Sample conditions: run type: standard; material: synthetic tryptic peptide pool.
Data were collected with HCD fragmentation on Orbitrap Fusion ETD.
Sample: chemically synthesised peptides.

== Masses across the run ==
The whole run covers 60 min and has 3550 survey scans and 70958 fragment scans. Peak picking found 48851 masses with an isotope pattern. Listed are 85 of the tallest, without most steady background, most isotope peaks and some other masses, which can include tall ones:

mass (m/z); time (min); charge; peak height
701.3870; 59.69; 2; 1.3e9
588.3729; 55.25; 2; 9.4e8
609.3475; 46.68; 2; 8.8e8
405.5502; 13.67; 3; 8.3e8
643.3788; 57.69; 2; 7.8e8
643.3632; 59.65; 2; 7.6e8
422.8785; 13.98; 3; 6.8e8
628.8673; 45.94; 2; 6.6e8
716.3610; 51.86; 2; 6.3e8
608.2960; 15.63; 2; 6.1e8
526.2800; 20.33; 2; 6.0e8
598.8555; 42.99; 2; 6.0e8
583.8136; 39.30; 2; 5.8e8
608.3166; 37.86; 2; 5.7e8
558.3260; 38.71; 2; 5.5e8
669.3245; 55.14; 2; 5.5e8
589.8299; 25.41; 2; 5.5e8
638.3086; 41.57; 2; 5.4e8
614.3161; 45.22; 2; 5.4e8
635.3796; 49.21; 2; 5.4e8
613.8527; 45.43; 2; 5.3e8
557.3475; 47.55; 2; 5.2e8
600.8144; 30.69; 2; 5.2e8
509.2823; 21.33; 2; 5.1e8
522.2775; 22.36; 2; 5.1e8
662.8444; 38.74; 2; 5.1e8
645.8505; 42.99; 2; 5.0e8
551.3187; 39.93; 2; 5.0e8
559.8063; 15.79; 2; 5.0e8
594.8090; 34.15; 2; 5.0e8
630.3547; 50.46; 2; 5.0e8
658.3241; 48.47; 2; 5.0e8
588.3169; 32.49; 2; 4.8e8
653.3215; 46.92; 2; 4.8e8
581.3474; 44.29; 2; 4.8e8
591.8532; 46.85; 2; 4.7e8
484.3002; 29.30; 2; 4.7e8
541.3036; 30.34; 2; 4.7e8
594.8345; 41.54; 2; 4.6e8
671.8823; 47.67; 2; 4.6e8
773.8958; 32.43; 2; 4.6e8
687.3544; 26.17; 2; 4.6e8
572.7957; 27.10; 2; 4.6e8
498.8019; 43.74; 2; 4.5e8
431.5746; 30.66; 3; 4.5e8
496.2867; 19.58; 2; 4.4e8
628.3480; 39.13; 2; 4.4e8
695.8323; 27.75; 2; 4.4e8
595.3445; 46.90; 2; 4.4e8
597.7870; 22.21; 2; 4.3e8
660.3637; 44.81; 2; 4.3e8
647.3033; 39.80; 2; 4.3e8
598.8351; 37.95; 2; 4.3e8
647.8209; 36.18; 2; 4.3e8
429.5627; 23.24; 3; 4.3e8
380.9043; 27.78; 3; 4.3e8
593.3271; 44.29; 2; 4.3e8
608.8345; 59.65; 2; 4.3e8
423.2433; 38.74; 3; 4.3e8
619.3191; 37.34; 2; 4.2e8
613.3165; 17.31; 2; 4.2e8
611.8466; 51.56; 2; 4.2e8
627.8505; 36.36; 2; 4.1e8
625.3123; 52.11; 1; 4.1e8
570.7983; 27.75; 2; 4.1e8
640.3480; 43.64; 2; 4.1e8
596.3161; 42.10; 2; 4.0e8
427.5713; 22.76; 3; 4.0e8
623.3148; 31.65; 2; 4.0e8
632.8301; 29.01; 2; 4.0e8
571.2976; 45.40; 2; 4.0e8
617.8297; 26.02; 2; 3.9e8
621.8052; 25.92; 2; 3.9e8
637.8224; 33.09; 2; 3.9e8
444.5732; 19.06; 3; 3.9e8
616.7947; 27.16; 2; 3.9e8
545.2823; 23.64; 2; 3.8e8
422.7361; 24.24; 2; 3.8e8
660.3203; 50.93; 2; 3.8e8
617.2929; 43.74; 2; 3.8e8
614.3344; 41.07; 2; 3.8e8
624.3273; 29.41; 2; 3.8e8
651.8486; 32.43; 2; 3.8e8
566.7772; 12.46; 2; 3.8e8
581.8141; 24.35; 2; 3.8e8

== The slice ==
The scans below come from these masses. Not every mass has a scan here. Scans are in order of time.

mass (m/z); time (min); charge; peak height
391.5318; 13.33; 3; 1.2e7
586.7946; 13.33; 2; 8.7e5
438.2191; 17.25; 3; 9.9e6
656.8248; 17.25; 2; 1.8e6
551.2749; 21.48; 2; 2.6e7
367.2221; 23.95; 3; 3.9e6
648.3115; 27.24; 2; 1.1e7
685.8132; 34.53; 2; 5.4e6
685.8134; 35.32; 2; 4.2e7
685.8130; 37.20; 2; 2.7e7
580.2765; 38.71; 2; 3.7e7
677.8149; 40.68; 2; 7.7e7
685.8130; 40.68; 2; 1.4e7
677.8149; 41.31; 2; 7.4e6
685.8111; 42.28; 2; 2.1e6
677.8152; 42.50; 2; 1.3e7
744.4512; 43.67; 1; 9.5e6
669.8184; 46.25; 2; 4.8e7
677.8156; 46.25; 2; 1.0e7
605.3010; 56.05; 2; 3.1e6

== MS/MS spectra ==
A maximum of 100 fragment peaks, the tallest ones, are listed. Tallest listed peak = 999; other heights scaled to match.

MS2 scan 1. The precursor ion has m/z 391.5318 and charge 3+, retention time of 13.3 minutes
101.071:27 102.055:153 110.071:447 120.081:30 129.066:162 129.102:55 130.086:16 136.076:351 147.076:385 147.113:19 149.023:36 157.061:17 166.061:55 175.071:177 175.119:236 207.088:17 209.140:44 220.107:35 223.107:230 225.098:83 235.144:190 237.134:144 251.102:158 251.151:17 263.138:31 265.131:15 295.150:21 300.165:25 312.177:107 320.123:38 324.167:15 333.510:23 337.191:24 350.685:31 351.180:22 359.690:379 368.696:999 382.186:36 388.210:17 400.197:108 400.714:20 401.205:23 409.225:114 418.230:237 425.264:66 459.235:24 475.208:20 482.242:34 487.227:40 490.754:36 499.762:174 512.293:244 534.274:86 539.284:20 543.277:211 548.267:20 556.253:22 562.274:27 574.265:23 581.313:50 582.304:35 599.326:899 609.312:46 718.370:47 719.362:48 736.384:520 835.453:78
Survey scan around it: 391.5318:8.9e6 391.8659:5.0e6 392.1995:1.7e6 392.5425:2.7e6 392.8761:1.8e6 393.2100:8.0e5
Possible sequences:
1) SSYVHSSLHR (99%)
Marked peaks:
mz,ion
110.071,H immonium
136.076,Y immonium
147.076,a2
157.061,b2-H2O
175.071,b2
175.119,y1
207.088,int. HS-H2O
209.140,int. VH-CO
223.107,int. SY-CO
225.098,int. HS
235.144,int. YV-CO
237.134,int. VH
251.102,int. SY
251.151,int. LH
263.138,int. YV
295.150,y2-NH3
300.165,y5(2+)
312.177,y2
320.123,b3-H2O
324.167,int. VHS
333.510,y8(3+)
359.690,y6-H2O(2+)
368.696,y6(2+)
400.197,int. YVH
401.205,int. YVH M+1
409.225,y7-H2O(2+)
418.230,y7(2+)
425.264,y3
487.227,int. SYVH
490.754,y8-H2O(2+)
499.762,y8(2+)
512.293,y4
534.274,y9-H2O(2+)
543.277,y9(2+)
556.253,b5-H2O
574.265,b5
581.313,y5-H2O
582.304,y5-NH3
599.326,y5
718.370,y6-H2O
719.362,y6-NH3
736.384,y6
835.453,y7

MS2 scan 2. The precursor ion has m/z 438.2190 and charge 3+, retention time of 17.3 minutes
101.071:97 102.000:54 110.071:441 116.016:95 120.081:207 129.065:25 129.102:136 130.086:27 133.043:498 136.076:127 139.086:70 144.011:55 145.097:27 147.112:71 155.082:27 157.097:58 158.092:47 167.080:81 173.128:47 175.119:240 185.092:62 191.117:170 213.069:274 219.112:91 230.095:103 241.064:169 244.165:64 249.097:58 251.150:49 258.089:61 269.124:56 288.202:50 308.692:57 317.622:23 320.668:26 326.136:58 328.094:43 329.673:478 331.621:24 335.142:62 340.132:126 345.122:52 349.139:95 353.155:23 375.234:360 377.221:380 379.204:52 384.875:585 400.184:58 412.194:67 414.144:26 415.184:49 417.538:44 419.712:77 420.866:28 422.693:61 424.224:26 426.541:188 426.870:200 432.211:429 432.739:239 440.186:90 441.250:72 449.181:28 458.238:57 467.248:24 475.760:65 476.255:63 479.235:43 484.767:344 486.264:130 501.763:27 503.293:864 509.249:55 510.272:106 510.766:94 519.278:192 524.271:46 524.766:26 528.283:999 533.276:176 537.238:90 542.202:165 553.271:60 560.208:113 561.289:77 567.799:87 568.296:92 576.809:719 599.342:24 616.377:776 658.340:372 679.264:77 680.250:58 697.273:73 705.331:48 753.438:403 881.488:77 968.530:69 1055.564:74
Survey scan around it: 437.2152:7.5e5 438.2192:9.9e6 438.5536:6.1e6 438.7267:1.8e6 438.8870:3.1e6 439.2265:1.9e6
Possible sequences:
1) C[+57.0215]PSSQHLQSLR (99%)
Marked peaks:
mz,ion
101.071,Q immonium
110.071,H immonium
133.043,a1
157.097,int. PS-CO
158.092,y1-NH3
167.080,int. PS-H2O
175.119,y1
185.092,int. PS
230.095,a2
251.150,int. HL
258.089,b2
288.202,y2
308.692,y5(2+)
335.142,int. SQH-H2O
340.132,b6-H2O(2+)
345.122,b3
349.139,b6(2+)
353.155,int. SQH
375.234,y3
377.221,y6(2+)
379.204,int. QHL
384.875,y10(3+)
400.184,int. PSSQ
414.144,b4-H2O
432.211,parent-H2O(3+)
432.739,y7-NH3(2+)
440.186,int. SSQH
441.250,y7(2+)
475.760,y8-H2O(2+)
476.255,y8-NH3(2+)
484.767,y8(2+)
486.264,y4-NH3
503.293,y4
519.278,y9-H2O(2+)
528.283,y9(2+)
537.238,int. PSSQH
542.202,b5-H2O
560.208,b5
567.799,y10-H2O(2+)
568.296,y10-NH3(2+)
576.809,y10(2+)
616.377,y5
679.264,b6-H2O
680.250,b6-NH3
697.273,b6
753.438,y6
881.488,y7
968.530,y8
1055.564,y9

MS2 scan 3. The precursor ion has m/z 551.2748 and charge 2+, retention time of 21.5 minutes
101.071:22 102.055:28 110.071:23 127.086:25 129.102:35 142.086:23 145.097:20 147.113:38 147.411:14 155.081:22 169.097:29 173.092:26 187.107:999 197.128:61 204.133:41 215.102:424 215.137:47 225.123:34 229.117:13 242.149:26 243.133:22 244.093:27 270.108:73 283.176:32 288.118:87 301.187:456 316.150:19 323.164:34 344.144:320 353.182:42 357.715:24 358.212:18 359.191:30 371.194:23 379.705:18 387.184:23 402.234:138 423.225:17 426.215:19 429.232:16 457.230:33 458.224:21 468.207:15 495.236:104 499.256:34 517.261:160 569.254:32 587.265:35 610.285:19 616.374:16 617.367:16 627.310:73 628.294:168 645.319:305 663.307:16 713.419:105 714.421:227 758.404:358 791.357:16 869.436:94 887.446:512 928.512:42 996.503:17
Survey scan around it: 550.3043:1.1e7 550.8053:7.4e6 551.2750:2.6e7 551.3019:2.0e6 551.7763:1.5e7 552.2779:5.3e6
Possible sequences:
1) DVEIQDTPGK (99%)
Marked peaks:
mz,ion
101.071,Q immonium
102.055,E immonium
127.086,int. PG-CO
129.102,y1-H2O
147.113,y1
155.081,int. PG
187.107,a2
204.133,y2
215.102,b2
215.137,int. EI-CO
225.123,int. EI-H2O
229.117,int. VE
242.149,int. IQ
243.133,int. EI
244.093,int. QD
283.176,y3-H2O
301.187,y3
316.150,a3
323.164,y6(2+)
344.144,b3
371.194,y7-NH3(2+)
379.705,y7(2+)
402.234,y4
429.232,a4
457.230,b4
458.224,int. IQDT
517.261,y5
627.310,y6-H2O
628.294,y6-NH3
645.319,y6
758.404,y7
869.436,y8-H2O
887.446,y8
Probably mixed in: ATDVPPTATVK, 2+, precursor 550.30. Ions: b2 173.092, b3 288.118, b4 387.184, y6 616.374, y7 713.419

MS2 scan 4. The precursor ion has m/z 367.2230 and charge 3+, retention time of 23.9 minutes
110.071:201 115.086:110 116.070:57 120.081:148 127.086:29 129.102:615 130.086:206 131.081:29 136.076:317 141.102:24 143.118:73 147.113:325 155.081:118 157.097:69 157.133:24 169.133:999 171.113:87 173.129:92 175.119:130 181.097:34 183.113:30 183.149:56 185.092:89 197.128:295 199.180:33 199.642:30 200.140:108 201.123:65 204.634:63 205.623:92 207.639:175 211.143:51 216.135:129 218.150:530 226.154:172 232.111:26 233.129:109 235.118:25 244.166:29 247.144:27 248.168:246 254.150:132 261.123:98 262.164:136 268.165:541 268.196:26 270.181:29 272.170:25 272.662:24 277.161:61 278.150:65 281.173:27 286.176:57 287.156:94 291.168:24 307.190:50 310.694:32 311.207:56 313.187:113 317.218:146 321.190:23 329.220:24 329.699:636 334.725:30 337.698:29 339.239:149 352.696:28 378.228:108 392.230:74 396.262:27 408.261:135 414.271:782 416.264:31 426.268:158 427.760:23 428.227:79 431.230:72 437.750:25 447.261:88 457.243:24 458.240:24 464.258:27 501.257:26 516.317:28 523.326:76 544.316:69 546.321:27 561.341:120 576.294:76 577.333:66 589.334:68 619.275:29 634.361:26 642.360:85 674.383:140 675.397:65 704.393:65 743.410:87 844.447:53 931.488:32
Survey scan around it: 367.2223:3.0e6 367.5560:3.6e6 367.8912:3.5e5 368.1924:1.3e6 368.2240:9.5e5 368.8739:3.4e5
Possible sequences:
1) PSKLPYPVAK (99%)
Marked peaks:
mz,ion
129.102,y1-H2O
130.086,y1-NH3
136.076,Y immonium
147.113,y1
157.097,b3(2+)
185.092,b2
200.140,y2-H2O
201.123,y2-NH3
204.634,b4-H2O(2+)
207.639,y4(2+)
218.150,y2
262.164,b5(2+)
268.165,int. PVA
311.207,int. SKL-H2O
313.187,b3
317.218,y3
329.220,int. SKL
337.698,y6(2+)
339.239,int. KLP
396.262,y4-H2O
408.261,b4-H2O
414.271,y4
426.268,b4
431.230,int. YPVA
457.243,int. PYPV
523.326,b5
577.333,y5
674.383,y6
675.397,y6 M+1

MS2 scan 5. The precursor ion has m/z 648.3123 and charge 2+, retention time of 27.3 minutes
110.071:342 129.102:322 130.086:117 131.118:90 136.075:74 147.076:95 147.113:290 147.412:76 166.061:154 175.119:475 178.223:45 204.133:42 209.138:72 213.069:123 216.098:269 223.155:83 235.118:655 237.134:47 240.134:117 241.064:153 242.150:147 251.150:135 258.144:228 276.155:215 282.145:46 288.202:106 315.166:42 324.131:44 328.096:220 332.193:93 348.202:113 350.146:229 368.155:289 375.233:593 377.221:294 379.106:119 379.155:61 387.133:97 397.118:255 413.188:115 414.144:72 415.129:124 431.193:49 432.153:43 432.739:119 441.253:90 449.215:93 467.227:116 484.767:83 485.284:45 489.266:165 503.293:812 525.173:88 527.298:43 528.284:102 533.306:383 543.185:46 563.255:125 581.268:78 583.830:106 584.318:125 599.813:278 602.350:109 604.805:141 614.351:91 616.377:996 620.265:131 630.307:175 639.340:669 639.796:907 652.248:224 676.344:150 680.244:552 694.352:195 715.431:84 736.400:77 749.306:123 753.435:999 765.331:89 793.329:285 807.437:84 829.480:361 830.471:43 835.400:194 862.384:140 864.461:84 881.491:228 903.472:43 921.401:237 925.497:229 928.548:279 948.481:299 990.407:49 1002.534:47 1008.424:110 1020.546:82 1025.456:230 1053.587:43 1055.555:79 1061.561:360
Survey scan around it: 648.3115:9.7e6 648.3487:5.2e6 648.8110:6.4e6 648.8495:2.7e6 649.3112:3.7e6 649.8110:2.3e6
Relative to scan 2, this peptide measures about 17.03 Da lighter. The peaks in common include that scan's y5, y6, y6(2+), y7, y7(2+), y8(2+), y9 and y9(2+). Moved by the same mass: that scan's b2 to 241.064, b3 to 328.096, b5 to 543.185, b6 to 680.244.
Possible sequences:
1) C[+39.9949]PSSQHLQSLR (75%)
2) another sequence or form (25%)
Marked peaks:
mz,ion
110.071,H immonium
175.119,y1
213.069,a2
216.098,int. SQ
223.155,int. HL-CO
241.064,b2
242.150,int. LQ
251.150,int. HL
288.202,y2
328.096,b3
375.233,y3
377.221,y6(2+)
387.133,a4
397.118,b4-H2O
415.129,b4
432.739,y7-NH3(2+)
441.253,y7(2+)
484.767,y8(2+)
485.284,y4-H2O
503.293,y4
525.173,b5-H2O
528.284,y9(2+)
543.185,b5
616.377,y5
639.796,parent-NH3(2+)
652.248,a6
680.244,b6
753.435,y6
765.331,a7
793.329,b7
864.461,y7-NH3
881.491,y7
990.407,b9-H2O
1008.424,b9
1055.555,y9

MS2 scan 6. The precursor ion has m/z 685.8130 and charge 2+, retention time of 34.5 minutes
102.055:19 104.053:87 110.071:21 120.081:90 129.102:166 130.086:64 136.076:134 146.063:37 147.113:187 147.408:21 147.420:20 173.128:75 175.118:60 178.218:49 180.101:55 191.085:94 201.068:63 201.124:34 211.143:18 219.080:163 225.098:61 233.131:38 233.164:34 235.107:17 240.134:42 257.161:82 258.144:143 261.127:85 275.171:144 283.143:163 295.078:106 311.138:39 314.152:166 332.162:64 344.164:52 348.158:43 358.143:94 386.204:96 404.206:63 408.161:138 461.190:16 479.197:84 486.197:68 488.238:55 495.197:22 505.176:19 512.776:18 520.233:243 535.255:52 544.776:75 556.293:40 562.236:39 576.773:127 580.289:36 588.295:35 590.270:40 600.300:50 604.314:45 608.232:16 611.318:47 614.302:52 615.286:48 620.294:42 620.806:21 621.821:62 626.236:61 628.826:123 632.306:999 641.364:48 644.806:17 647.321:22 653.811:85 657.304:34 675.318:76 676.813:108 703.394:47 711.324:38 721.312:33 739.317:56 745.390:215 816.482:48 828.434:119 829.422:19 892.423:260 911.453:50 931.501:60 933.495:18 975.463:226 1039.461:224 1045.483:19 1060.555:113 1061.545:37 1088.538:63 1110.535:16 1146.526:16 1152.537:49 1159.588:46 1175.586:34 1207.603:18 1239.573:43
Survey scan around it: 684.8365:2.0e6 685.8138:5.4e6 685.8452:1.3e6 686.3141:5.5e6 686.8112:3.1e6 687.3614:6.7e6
Possible sequences:
1) MSIM[+15.9949]M[+15.9949]LPMEQK (99%)
Marked peaks:
mz,ion
102.055,E immonium
104.053,M immonium
129.102,y1-H2O
130.086,y1-NH3
147.113,y1
173.128,int. SI-CO
191.085,a2
201.068,b2-H2O
201.124,int. SI
211.143,int. LP
219.080,b2
233.131,int. IM[+15.9949]-CO
257.161,y2-H2O
258.144,y2-NH3
261.127,int. IM[+15.9949]
275.171,y2
295.078,int. M[+15.9949]M[+15.9949]
314.152,b3-H2O
332.162,b3
348.158,int. SIM[+15.9949]
358.143,int. PME
386.204,y3-H2O
408.161,int. IM[+15.9949]M[+15.9949]
461.190,b4-H2O
479.197,b4
486.197,int. PMEQ
488.238,y8-CH4SO(2+)
495.197,int. SIM[+15.9949]M[+15.9949]
520.233,y8(2+)
535.255,y4
544.776,y9-CH4SO(2+)
562.236,b5-CH4SO
576.773,y9(2+)
588.295,y10-CH4SO(2+)
608.232,b5-H2O
614.302,y5-H2O
615.286,y5-NH3
620.294,y10(2+)
620.806,y10(2+) M+1
626.236,b5
632.306,y5
653.811,parent-CH4SO(2+)
675.318,b6-CH4SO
676.813,parent-H2O(2+)
711.324,a6
721.312,b6-H2O
739.317,b6
745.390,y6
828.434,y7-CH4SO
892.423,y7
975.463,y8-CH4SO
1039.461,y8
1088.538,y9-CH4SO
1152.537,y9
1175.586,y10-CH4SO
1239.573,y10

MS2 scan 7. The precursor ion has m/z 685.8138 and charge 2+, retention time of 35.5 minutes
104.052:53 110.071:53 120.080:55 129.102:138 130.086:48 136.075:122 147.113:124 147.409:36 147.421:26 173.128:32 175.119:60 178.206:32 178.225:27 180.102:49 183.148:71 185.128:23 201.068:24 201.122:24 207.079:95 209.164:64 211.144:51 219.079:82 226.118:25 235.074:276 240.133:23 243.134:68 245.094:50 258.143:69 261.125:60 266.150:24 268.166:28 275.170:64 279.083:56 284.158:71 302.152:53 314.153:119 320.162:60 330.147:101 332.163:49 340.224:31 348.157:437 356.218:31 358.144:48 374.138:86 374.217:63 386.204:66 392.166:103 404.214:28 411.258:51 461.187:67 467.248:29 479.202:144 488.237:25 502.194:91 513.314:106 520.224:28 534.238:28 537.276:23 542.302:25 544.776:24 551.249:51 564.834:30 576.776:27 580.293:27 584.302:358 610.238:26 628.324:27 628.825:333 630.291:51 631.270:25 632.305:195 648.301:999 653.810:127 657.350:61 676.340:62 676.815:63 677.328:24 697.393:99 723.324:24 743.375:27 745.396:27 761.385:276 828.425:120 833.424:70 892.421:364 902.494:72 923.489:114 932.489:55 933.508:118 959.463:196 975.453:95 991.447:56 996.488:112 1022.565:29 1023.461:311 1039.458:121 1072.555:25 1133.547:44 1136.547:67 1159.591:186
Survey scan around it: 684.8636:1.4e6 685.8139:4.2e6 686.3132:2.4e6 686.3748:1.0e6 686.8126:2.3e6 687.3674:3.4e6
The same precursor as scan 6. A modification may sit on another residue here, which would move the fragments between the two sites. Shared peaks include that scan's b2, b3, b4, y1, y2, y7, y8 and y9(2+).
Possible sequences:
1) MSIM[+15.9949]MLPM[+15.9949]EQK (55%)
2) M[+15.9949]SIMMLPM[+15.9949]EQK (45%)
Positional isomers that this scan does not fully resolve.
Marked peaks (first sequence):
mz,ion
104.052,M immonium
129.102,y1-H2O
130.086,y1-NH3
147.113,y1
201.068,b2-H2O
219.079,b2
258.143,y2-NH3
275.170,y2
314.153,b3-H2O
330.147,int. SIM[+15.9949]-H2O
332.163,b3
348.157,int. SIM[+15.9949]
374.138,int. PM[+15.9949]E
386.204,y3-H2O
392.166,int. IM[+15.9949]M
404.214,y3
461.187,b4-H2O
479.202,b4
502.194,int. PM[+15.9949]EQ
544.776,y9-CH4SO(2+)
551.249,y4
576.776,y9(2+)
584.302,y5-CH4SO
610.238,b5
630.291,y5-H2O
631.270,y5-NH3
648.301,y5
653.810,parent-CH4SO(2+)
697.393,y6-CH4SO
723.324,b6
743.375,y6-H2O
761.385,y6
828.425,y7-CH4SO
892.421,y7
975.453,y8-CH4SO
1039.458,y8

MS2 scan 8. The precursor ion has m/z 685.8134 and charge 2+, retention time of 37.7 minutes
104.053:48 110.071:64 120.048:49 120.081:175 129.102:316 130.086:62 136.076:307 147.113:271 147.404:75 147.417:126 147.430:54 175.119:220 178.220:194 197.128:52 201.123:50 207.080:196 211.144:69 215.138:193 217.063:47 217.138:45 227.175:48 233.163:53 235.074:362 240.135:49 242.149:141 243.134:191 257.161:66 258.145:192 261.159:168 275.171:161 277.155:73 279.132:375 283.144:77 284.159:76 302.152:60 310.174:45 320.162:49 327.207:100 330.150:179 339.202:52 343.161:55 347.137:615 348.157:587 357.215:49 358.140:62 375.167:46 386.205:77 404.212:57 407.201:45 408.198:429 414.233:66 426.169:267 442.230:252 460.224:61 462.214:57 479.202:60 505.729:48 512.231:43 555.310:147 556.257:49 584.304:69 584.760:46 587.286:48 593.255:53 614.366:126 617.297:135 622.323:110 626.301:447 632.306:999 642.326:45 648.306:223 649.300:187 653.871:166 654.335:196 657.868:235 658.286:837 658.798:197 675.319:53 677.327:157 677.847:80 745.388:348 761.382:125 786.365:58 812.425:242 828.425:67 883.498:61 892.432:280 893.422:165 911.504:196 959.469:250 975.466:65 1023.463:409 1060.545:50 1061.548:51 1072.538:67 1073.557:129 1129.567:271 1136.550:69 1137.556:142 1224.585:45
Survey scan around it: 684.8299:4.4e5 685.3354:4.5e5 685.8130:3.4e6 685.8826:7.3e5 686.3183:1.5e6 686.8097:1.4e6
The same precursor as scan 6, but 3 min later. A modification may sit on another residue here, which would move the fragments between the two sites. Recurring here: that scan's b4, y1, y2, y5, y6 and y7.
Possible sequences:
1) M[+15.9949]SIMM[+15.9949]LPMEQK (80%)
2) M[+15.9949]SIMMLPM[+15.9949]EQK (15%)
Positional isomers that this scan does not fully resolve.
Marked peaks (first sequence):
mz,ion
104.053,M immonium
120.048,a1
129.102,y1-H2O
130.086,y1-NH3
147.113,y1
207.080,a2
217.063,b2-H2O
235.074,b2
257.161,y2-H2O
258.145,y2-NH3
275.171,y2
284.159,b3-CH4SO
320.162,a3
330.150,b3-H2O
348.157,b3
358.140,int. PME
386.205,y3-H2O
404.212,y3
479.202,b4
512.231,y8(2+)
632.306,y5
675.319,b6-CH4SO
745.388,y6
828.425,y7-CH4SO
892.432,y7
893.422,y7 M+1
959.469,y8-CH4SO
1023.463,y8
1072.538,y9-CH4SO
1136.550,y9

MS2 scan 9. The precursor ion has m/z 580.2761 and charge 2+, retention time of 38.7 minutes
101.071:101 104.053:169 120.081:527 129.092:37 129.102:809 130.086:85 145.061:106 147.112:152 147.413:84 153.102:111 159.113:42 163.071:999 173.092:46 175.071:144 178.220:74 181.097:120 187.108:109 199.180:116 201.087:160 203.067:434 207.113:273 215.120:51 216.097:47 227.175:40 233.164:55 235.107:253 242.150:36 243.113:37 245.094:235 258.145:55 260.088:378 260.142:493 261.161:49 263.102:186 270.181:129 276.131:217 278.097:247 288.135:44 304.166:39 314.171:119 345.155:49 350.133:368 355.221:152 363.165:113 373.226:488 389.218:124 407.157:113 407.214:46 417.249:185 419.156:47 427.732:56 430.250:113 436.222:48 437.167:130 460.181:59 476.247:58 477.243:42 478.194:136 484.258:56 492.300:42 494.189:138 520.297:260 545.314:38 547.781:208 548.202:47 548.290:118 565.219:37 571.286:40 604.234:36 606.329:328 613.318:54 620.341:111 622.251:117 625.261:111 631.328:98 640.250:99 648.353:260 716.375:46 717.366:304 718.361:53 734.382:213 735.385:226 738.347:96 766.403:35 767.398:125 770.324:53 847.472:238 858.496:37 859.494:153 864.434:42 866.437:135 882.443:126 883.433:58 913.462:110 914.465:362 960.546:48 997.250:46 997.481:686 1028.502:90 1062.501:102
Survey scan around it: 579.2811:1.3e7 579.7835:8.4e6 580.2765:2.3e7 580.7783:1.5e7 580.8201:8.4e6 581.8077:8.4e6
Possible sequences:
1) MKIFQSFDSG (99%)
Marked peaks:
mz,ion
101.071,Q immonium
104.053,M immonium
120.081,F immonium
145.061,y2-H2O
163.071,y2
175.071,int. DS-CO
203.067,int. DS
207.113,int. SF-CO
216.097,int. QS
233.164,int. IF-CO
235.107,int. SF
243.113,b2-NH3
260.088,y3-H2O
260.142,b2
261.161,int. IF
263.102,int. FD
276.131,int. FQ
278.097,y3
345.155,int. FQS-H2O
350.133,int. SFD
363.165,int. FQS
373.226,b3
389.218,int. IFQ
407.157,y4-H2O
437.167,int. SFDS
476.247,int. IFQS
478.194,int. QSFD
492.300,a4
494.189,y5-H2O
520.297,b4
622.251,y6-H2O
631.328,b5-NH3
640.250,y6
648.353,b5
717.366,b6-H2O
718.361,b6-NH3
735.385,b6
864.434,b7-H2O
997.481,b8
1028.502,y9

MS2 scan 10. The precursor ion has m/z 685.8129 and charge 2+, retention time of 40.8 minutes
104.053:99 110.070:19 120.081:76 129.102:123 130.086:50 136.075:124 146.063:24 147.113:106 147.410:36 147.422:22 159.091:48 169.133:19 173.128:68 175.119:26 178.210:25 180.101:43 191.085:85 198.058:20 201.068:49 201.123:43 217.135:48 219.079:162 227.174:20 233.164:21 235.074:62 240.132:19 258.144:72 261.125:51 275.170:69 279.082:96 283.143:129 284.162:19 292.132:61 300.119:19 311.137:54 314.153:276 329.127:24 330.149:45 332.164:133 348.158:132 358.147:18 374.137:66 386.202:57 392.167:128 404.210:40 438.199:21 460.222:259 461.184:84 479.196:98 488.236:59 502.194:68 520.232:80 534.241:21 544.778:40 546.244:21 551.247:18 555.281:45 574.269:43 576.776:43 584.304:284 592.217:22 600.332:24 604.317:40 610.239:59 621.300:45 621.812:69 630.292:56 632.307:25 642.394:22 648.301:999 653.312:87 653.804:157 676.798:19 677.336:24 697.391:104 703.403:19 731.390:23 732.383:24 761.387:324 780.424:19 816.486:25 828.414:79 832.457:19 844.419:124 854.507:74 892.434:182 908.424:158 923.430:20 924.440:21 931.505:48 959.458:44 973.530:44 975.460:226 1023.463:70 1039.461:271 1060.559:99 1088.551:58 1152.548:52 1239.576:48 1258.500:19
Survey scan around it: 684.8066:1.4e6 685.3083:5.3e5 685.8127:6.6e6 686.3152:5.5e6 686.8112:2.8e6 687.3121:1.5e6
Same precursor as scan 6, but 6 min later. A modification may sit on another residue here, which would move the fragments between the two sites. Recurring here: that scan's y1, y2, y7, y8, y8(2+), y9, y9(2+) and y10.
Possible sequences:
1) MSIM[+15.9949]MLPM[+15.9949]EQK (90%)
2) MSIMM[+15.9949]LPM[+15.9949]EQK (10%)
Positional isomers that this scan does not fully resolve.
Marked peaks (first sequence):
mz,ion
104.053,M immonium
129.102,y1-H2O
130.086,y1-NH3
147.113,y1
173.128,int. SI-CO
191.085,a2
201.068,b2-H2O
201.123,int. SI
219.079,b2
258.144,y2-NH3
261.125,int. IM[+15.9949]
275.170,y2
279.082,int. M[+15.9949]M
314.153,b3-H2O
330.149,int. SIM[+15.9949]-H2O
332.164,b3
348.158,int. SIM[+15.9949]
374.137,int. PM[+15.9949]E
386.202,y3-H2O
392.167,int. IM[+15.9949]M
404.210,y3
438.199,y7-NH3(2+)
461.184,b4-H2O
479.196,b4
488.236,y8-CH4SO(2+)
502.194,int. PM[+15.9949]EQ
520.232,y8(2+)
544.778,y9-CH4SO(2+)
546.244,b5-CH4SO
551.247,y4
576.776,y9(2+)
584.304,y5-CH4SO
610.239,b5
630.292,y5-H2O
648.301,y5
653.804,parent-CH4SO(2+)
697.391,y6-CH4SO
761.387,y6
892.434,y7
975.460,y8-CH4SO
1039.461,y8
1088.551,y9-CH4SO
1152.548,y9
1239.576,y10

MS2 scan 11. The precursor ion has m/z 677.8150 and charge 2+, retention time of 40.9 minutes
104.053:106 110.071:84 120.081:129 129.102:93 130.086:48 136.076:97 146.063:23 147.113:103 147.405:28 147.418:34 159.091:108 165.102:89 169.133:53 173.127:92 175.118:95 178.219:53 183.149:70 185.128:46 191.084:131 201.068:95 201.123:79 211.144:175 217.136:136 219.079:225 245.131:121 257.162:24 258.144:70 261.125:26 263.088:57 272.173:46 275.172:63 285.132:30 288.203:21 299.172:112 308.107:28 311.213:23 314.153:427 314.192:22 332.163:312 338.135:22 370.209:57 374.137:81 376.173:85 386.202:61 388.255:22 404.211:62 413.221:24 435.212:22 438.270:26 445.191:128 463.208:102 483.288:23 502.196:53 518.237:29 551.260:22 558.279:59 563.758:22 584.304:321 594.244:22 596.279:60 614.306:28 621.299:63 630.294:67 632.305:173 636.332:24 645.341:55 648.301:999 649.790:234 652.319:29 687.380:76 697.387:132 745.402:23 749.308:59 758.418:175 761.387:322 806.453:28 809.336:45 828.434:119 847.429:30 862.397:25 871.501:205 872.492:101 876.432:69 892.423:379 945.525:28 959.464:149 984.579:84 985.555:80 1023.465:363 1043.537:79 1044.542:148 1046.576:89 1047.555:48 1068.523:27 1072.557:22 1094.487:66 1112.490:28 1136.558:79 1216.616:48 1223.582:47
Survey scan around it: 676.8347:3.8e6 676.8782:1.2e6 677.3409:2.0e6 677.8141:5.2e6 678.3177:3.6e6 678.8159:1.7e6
Relative to scan 10, the neutral mass is about 16.00 Da lighter. Shared peaks include scan 10's b2, b3, y1, y2, y3, y5, y6 and y7. Shifted by that mass: scan 10's b4 to 463.208, b5 to 594.244, y8 to 1023.465, y9 to 1136.558, y10 to 1223.582.
Possible sequences:
1) MSIMMLPM[+15.9949]EQK (99%)
Marked peaks:
mz,ion
104.053,M immonium
129.102,y1-H2O
130.086,y1-NH3
147.113,y1
173.127,int. SI-CO
183.149,int. LP-CO
191.084,a2
201.068,b2-H2O
201.123,int. SI
211.144,int. LP
217.136,int. IM-CO
219.079,b2
245.131,int. IM
257.162,y2-H2O
258.144,y2-NH3
263.088,int. MM
275.172,y2
314.153,b3-H2O
332.163,b3
374.137,int. PM[+15.9949]E
376.173,int. IMM
386.202,y3-H2O
404.211,y3
435.212,a4
445.191,b4-H2O
463.208,b4
502.196,int. PM[+15.9949]EQ
584.304,y5-CH4SO
594.244,b5
630.294,y5-H2O
648.301,y5
697.387,y6-CH4SO
761.387,y6
828.434,y7-CH4SO
892.423,y7
959.464,y8-CH4SO
1023.465,y8
1072.557,y9-CH4SO
1136.558,y9
1223.582,y10

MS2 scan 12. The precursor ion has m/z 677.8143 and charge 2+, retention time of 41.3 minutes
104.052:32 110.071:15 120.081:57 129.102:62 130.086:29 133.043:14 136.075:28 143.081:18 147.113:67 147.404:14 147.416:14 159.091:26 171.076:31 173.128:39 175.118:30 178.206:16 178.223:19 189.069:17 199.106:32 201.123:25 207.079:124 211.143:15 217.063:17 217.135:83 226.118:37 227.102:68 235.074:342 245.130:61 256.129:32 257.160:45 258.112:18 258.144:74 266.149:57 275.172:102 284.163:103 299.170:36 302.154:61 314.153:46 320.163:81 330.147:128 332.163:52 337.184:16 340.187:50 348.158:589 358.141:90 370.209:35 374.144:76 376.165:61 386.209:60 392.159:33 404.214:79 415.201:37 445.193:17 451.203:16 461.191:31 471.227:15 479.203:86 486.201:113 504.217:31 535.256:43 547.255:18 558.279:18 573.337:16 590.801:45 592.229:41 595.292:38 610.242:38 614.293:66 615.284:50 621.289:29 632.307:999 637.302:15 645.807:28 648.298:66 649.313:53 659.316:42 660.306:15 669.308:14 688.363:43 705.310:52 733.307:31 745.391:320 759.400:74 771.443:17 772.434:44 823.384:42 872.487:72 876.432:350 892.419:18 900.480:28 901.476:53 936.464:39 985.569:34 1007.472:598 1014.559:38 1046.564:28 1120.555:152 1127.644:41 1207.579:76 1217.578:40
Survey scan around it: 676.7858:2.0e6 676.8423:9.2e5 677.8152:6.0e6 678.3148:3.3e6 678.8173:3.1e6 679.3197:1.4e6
Same precursor as scan 11 and at about the same time. A modification may sit on another residue here, which would move the fragments between the two sites. Recurring here: scan 11's y1, y2 and y3.
Possible sequences:
1) M[+15.9949]SIMMLPMEQK (99%)
Marked peaks:
mz,ion
104.052,M immonium
129.102,y1-H2O
130.086,y1-NH3
147.113,y1
171.076,b2-CH4SO
173.128,int. SI-CO
201.123,int. SI
207.079,a2
211.143,int. LP
217.063,b2-H2O
217.135,int. IM-CO
235.074,b2
245.130,int. IM
257.160,y2-H2O
258.112,int. EQ
258.144,y2-NH3
275.172,y2
284.163,b3-CH4SO
314.153,int. SIM-H2O
320.163,a3
330.147,b3-H2O
332.163,int. SIM
348.158,b3
358.141,int. PME
386.209,y3-H2O
404.214,y3
415.201,b4-CH4SO
451.203,a4
461.191,b4-H2O
471.227,int. LPME
479.203,b4
486.201,int. PMEQ
535.256,y4
592.229,b5-H2O
595.292,y10-H2O(2+)
610.242,b5
614.293,y5-H2O
615.284,y5-NH3
632.307,y5
645.807,parent-CH4SO(2+)
659.316,b6-CH4SO
669.308,parent-NH3(2+)
705.310,b6-H2O
745.391,y6
876.432,y7
1007.472,y8
1120.555,y9
1207.579,y10

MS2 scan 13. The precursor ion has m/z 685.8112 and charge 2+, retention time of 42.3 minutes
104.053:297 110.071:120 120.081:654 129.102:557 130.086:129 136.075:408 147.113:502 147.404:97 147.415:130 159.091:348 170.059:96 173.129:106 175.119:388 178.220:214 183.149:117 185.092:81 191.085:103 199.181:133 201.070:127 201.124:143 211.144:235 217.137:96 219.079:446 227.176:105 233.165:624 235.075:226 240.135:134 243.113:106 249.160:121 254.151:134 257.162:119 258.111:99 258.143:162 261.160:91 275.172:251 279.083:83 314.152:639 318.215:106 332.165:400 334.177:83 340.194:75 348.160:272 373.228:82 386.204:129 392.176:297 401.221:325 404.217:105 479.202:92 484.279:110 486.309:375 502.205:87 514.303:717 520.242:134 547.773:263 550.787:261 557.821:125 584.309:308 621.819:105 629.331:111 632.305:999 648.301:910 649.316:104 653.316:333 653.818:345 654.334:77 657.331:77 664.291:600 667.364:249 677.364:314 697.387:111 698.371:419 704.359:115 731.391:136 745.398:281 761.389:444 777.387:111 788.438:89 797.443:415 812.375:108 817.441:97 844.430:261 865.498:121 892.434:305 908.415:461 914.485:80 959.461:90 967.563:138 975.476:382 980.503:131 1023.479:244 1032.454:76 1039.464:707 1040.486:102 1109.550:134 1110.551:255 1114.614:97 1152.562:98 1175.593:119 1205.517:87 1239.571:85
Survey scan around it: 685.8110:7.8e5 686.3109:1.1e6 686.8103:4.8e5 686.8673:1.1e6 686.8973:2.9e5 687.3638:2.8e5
Possible sequences:
1) MSIM[+15.9949]MLPM[+15.9949]EQK (40%)
2) MSIMM[+15.9949]LPM[+15.9949]EQK (40%)
3) MSIM[+15.9949]M[+15.9949]LPMEQK (20%)
Positional isomers that this scan does not fully resolve.
Marked peaks (first sequence):
mz,ion
104.053,M immonium
129.102,y1-H2O
130.086,y1-NH3
147.113,y1
191.085,a2
201.070,b2-H2O
219.079,b2
257.162,y2-H2O
258.143,y2-NH3
275.172,y2
314.152,b3-H2O
332.165,b3
348.160,int. SIM[+15.9949]
386.204,y3-H2O
404.217,y3
479.202,b4
502.205,int. PM[+15.9949]EQ
520.242,y8(2+)
584.309,y5-CH4SO
648.301,y5
649.316,y5 M+1
653.818,parent-CH4SO(2+)
697.387,y6-CH4SO
761.389,y6
892.434,y7
975.476,y8-CH4SO
1032.454,b9-CH4SO
1039.464,y8
1152.562,y9
1175.593,y10-CH4SO
1239.571,y10
Probably mixed in: FIEYIDEALEK, 2+, precursor 685.35. Ions: b2 261.160, y6 704.359, y7 817.441, y8 980.503, y9 1109.550

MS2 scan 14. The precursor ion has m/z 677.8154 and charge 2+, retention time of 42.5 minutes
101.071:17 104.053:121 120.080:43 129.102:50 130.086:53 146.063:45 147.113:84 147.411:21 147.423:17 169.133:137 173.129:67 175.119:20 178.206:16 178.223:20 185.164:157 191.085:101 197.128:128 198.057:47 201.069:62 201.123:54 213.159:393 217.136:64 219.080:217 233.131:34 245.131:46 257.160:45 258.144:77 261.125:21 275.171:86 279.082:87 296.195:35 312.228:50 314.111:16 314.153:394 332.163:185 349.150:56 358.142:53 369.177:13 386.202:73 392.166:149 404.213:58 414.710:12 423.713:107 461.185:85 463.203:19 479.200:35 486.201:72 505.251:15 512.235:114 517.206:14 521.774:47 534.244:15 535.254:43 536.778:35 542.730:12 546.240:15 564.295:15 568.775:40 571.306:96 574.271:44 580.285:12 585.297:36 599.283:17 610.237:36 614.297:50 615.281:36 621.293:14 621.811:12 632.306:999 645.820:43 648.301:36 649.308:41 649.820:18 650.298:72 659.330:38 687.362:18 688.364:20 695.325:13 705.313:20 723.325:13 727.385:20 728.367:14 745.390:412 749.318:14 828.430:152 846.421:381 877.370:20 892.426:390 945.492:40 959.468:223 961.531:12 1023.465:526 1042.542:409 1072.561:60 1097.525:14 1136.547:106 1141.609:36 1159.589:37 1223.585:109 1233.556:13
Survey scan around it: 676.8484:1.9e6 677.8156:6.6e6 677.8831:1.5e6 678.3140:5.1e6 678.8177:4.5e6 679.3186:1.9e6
The same precursor as scan 11, but 2 min later. A modification may sit on another residue here, which would move the fragments between the two sites. The peaks in common include that scan's b4, y1, y2, y3, y7, y8, y9 and y10.
Possible sequences:
1) MSIMM[+15.9949]LPMEQK (98%)
Marked peaks:
mz,ion
101.071,Q immonium
104.053,M immonium
129.102,y1-H2O
130.086,y1-NH3
147.113,y1
173.129,int. SI-CO
191.085,a2
201.069,b2-H2O
201.123,int. SI
217.136,int. IM-CO
219.080,b2
233.131,int. M[+15.9949]L-CO
245.131,int. IM
257.160,y2-H2O
258.144,y2-NH3
261.125,int. M[+15.9949]L
275.171,y2
279.082,int. MM[+15.9949]
314.153,b3-H2O
332.163,b3
358.142,int. PME
386.202,y3-H2O
392.166,int. IMM[+15.9949]
404.213,y3
463.203,b4
479.200,int. SIMM[+15.9949]
486.201,int. PMEQ
505.251,int. IMM[+15.9949]L
512.235,y8(2+)
535.254,y4
536.778,y9-CH4SO(2+)
546.240,b5-CH4SO
568.775,y9(2+)
610.237,b5
614.297,y5-H2O
615.281,y5-NH3
632.306,y5
645.820,parent-CH4SO(2+)
659.330,b6-CH4SO
695.325,a6
705.313,b6-H2O
723.325,b6
727.385,y6-H2O
728.367,y6-NH3
745.390,y6
828.430,y7-CH4SO
892.426,y7
959.468,y8-CH4SO
1023.465,y8
1072.561,y9-CH4SO
1136.547,y9
1159.589,y10-CH4SO
1223.585,y10

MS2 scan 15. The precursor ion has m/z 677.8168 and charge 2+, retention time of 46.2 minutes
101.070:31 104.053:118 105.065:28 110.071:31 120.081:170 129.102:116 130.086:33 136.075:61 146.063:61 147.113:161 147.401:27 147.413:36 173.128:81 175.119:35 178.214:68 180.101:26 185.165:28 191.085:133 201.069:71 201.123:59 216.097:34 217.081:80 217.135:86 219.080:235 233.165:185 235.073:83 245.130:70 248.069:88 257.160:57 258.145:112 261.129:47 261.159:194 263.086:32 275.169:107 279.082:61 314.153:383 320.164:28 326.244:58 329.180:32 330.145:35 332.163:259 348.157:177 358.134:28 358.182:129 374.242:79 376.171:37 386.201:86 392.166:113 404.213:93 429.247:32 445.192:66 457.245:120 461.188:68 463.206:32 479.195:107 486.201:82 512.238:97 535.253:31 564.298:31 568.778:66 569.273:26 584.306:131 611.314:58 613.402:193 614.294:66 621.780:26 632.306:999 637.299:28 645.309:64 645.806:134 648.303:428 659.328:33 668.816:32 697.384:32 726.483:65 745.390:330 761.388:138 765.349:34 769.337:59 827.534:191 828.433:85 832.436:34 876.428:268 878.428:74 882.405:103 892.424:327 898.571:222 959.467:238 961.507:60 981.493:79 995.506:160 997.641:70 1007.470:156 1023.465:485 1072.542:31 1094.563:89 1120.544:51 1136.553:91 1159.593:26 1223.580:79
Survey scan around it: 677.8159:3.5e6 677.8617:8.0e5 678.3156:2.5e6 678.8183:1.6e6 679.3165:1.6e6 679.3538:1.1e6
The same precursor as scan 14, but 4 min later. A modification may sit on another residue here, which would move the fragments between the two sites. Recurring here: that scan's y4, y5, y6, y8, y8(2+), y9, y9(2+) and y10.
Possible sequences:
1) MSIM[+15.9949]MLPMEQK (55%)
2) MSIMM[+15.9949]LPMEQK (45%)
Positional isomers that this scan does not fully resolve.
Marked peaks (first sequence):
mz,ion
101.070,Q immonium
104.053,M immonium
129.102,y1-H2O
130.086,y1-NH3
147.113,y1
173.128,int. SI-CO
191.085,a2
201.069,b2-H2O
201.123,int. SI
217.135,int. ML-CO
219.080,b2
245.130,int. ML
257.160,y2-H2O
258.145,y2-NH3
261.129,int. IM[+15.9949]
275.169,y2
279.082,int. M[+15.9949]M
314.153,b3-H2O
330.145,int. SIM[+15.9949]-H2O
332.163,b3
348.157,int. SIM[+15.9949]
386.201,y3-H2O
392.166,int. IM[+15.9949]M
404.213,y3
461.188,b4-H2O
479.195,b4
486.201,int. PMEQ
512.238,y8(2+)
535.253,y4
568.778,y9(2+)
569.273,y9(2+) M+1
614.294,y5-H2O
632.306,y5
645.806,parent-CH4SO(2+)
659.328,b6-CH4SO
745.390,y6
876.428,y7
959.467,y8-CH4SO
1023.465,y8
1072.542,y9-CH4SO
1136.553,y9
1159.593,y10-CH4SO
1223.580,y10

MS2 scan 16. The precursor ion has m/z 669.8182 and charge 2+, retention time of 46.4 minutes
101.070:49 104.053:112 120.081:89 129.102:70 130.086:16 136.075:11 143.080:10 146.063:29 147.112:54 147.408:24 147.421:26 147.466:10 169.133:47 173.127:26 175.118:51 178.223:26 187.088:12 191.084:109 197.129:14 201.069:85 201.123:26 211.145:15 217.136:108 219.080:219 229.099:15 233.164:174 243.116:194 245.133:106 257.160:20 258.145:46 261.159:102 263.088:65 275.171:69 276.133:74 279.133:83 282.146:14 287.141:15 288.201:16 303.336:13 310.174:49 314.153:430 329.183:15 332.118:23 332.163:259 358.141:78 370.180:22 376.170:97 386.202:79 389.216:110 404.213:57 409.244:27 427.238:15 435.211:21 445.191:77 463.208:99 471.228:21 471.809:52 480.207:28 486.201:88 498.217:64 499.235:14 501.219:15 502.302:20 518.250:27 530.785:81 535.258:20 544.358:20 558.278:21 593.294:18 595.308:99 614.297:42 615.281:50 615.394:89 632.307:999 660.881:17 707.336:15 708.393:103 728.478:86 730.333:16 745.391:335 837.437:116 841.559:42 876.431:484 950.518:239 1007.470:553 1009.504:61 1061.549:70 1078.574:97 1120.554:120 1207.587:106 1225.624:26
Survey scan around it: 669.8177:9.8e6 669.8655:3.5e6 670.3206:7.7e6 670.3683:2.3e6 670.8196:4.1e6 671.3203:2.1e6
Against scan 12, the neutral mass is about 15.99 Da lighter. Recurring here: that scan's y3, y4, y5, y6, y7, y8, y9 and y10. Moved by the same mass: scan 12's b2 to 219.080, b3 to 332.163, b4 to 463.208.
Possible sequences:
1) MSIMMLPMEQK (99%)
Marked peaks:
mz,ion
101.070,Q immonium
104.053,M immonium
129.102,y1-H2O
130.086,y1-NH3
147.112,y1
173.127,int. SI-CO
191.084,a2
201.069,b2-H2O
201.123,int. SI
211.145,int. LP
217.136,int. IM-CO
219.080,b2
229.099,int. PM
245.133,int. IM
257.160,y2-H2O
258.145,y2-NH3
263.088,int. MM
275.171,y2
314.153,b3-H2O
332.163,b3
358.141,int. PME
376.170,int. IMM
386.202,y3-H2O
404.213,y3
435.211,a4
445.191,b4-H2O
463.208,b4
471.228,int. LPME
486.201,int. PMEQ
535.258,y4
614.297,y5-H2O
615.281,y5-NH3
632.307,y5
745.391,y6
876.431,y7
1007.470,y8
1120.554,y9
1207.587,y10
Probably mixed in: IFQLEIGEVYK, 2+, precursor 669.87. Ions: b2 261.159, y2 310.174, b3 389.216, y3 409.244, b4 502.302, y5 595.308, y6 708.393, y7 837.437, y8 950.518, y9 1078.574

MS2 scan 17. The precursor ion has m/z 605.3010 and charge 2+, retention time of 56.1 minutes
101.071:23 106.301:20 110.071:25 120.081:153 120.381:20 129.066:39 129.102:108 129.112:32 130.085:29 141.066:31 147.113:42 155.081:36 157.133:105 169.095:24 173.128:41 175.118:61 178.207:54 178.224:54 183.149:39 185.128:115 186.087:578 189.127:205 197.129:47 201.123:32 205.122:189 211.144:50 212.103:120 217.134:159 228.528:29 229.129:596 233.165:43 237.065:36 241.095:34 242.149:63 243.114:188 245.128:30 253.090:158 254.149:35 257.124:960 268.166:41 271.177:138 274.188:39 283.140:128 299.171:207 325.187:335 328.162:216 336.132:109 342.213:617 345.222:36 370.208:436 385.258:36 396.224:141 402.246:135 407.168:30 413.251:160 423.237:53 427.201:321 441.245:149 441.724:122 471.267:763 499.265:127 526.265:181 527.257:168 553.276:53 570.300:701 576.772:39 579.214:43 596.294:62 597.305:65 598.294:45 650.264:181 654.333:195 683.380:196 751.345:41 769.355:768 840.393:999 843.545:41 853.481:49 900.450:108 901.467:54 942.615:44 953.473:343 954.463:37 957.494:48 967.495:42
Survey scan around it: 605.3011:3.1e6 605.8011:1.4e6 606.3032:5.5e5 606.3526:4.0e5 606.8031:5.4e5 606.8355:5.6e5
Possible sequences:
1) QQIGSSAMPYK (35%)
2) another sequence or form (65%)
Marked peaks:
mz,ion
101.071,a1
129.102,y1-H2O
130.085,y1-NH3
147.113,y1
229.129,a2
257.124,b2
299.171,int. QIG
342.213,a3
370.208,b3
596.294,parent-H2O(2+)
840.393,y8
953.473,y9
954.463,y9 M+1

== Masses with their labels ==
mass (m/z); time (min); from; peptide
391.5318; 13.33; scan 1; SSYVHSSLHR
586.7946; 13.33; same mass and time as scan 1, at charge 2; SSYVHSSLHR
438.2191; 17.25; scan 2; C[+57.0215]PSSQHLQSLR
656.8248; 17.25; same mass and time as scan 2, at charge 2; C[+57.0215]PSSQHLQSLR
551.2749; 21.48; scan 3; DVEIQDTPGK
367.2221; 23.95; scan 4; PSKLPYPVAK
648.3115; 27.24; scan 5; C[+39.9949]PSSQHLQSLR (uncertain)
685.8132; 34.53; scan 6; MSIM[+15.9949]M[+15.9949]LPMEQK
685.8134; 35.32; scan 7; MSIM[+15.9949]MLPM[+15.9949]EQK (site uncertain)
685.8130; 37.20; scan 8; M[+15.9949]SIMM[+15.9949]LPMEQK (site uncertain)
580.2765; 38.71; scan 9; MKIFQSFDSG
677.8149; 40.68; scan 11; MSIMMLPM[+15.9949]EQK
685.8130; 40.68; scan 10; MSIM[+15.9949]MLPM[+15.9949]EQK (site uncertain)
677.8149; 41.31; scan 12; M[+15.9949]SIMMLPMEQK
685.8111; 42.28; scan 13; MSIM[+15.9949]MLPM[+15.9949]EQK (site uncertain)
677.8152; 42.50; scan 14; MSIMM[+15.9949]LPMEQK
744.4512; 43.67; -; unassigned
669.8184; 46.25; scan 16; MSIMMLPMEQK
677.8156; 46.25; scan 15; MSIM[+15.9949]MLPMEQK (site uncertain)
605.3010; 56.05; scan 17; QQIGSSAMPYK (only a guess)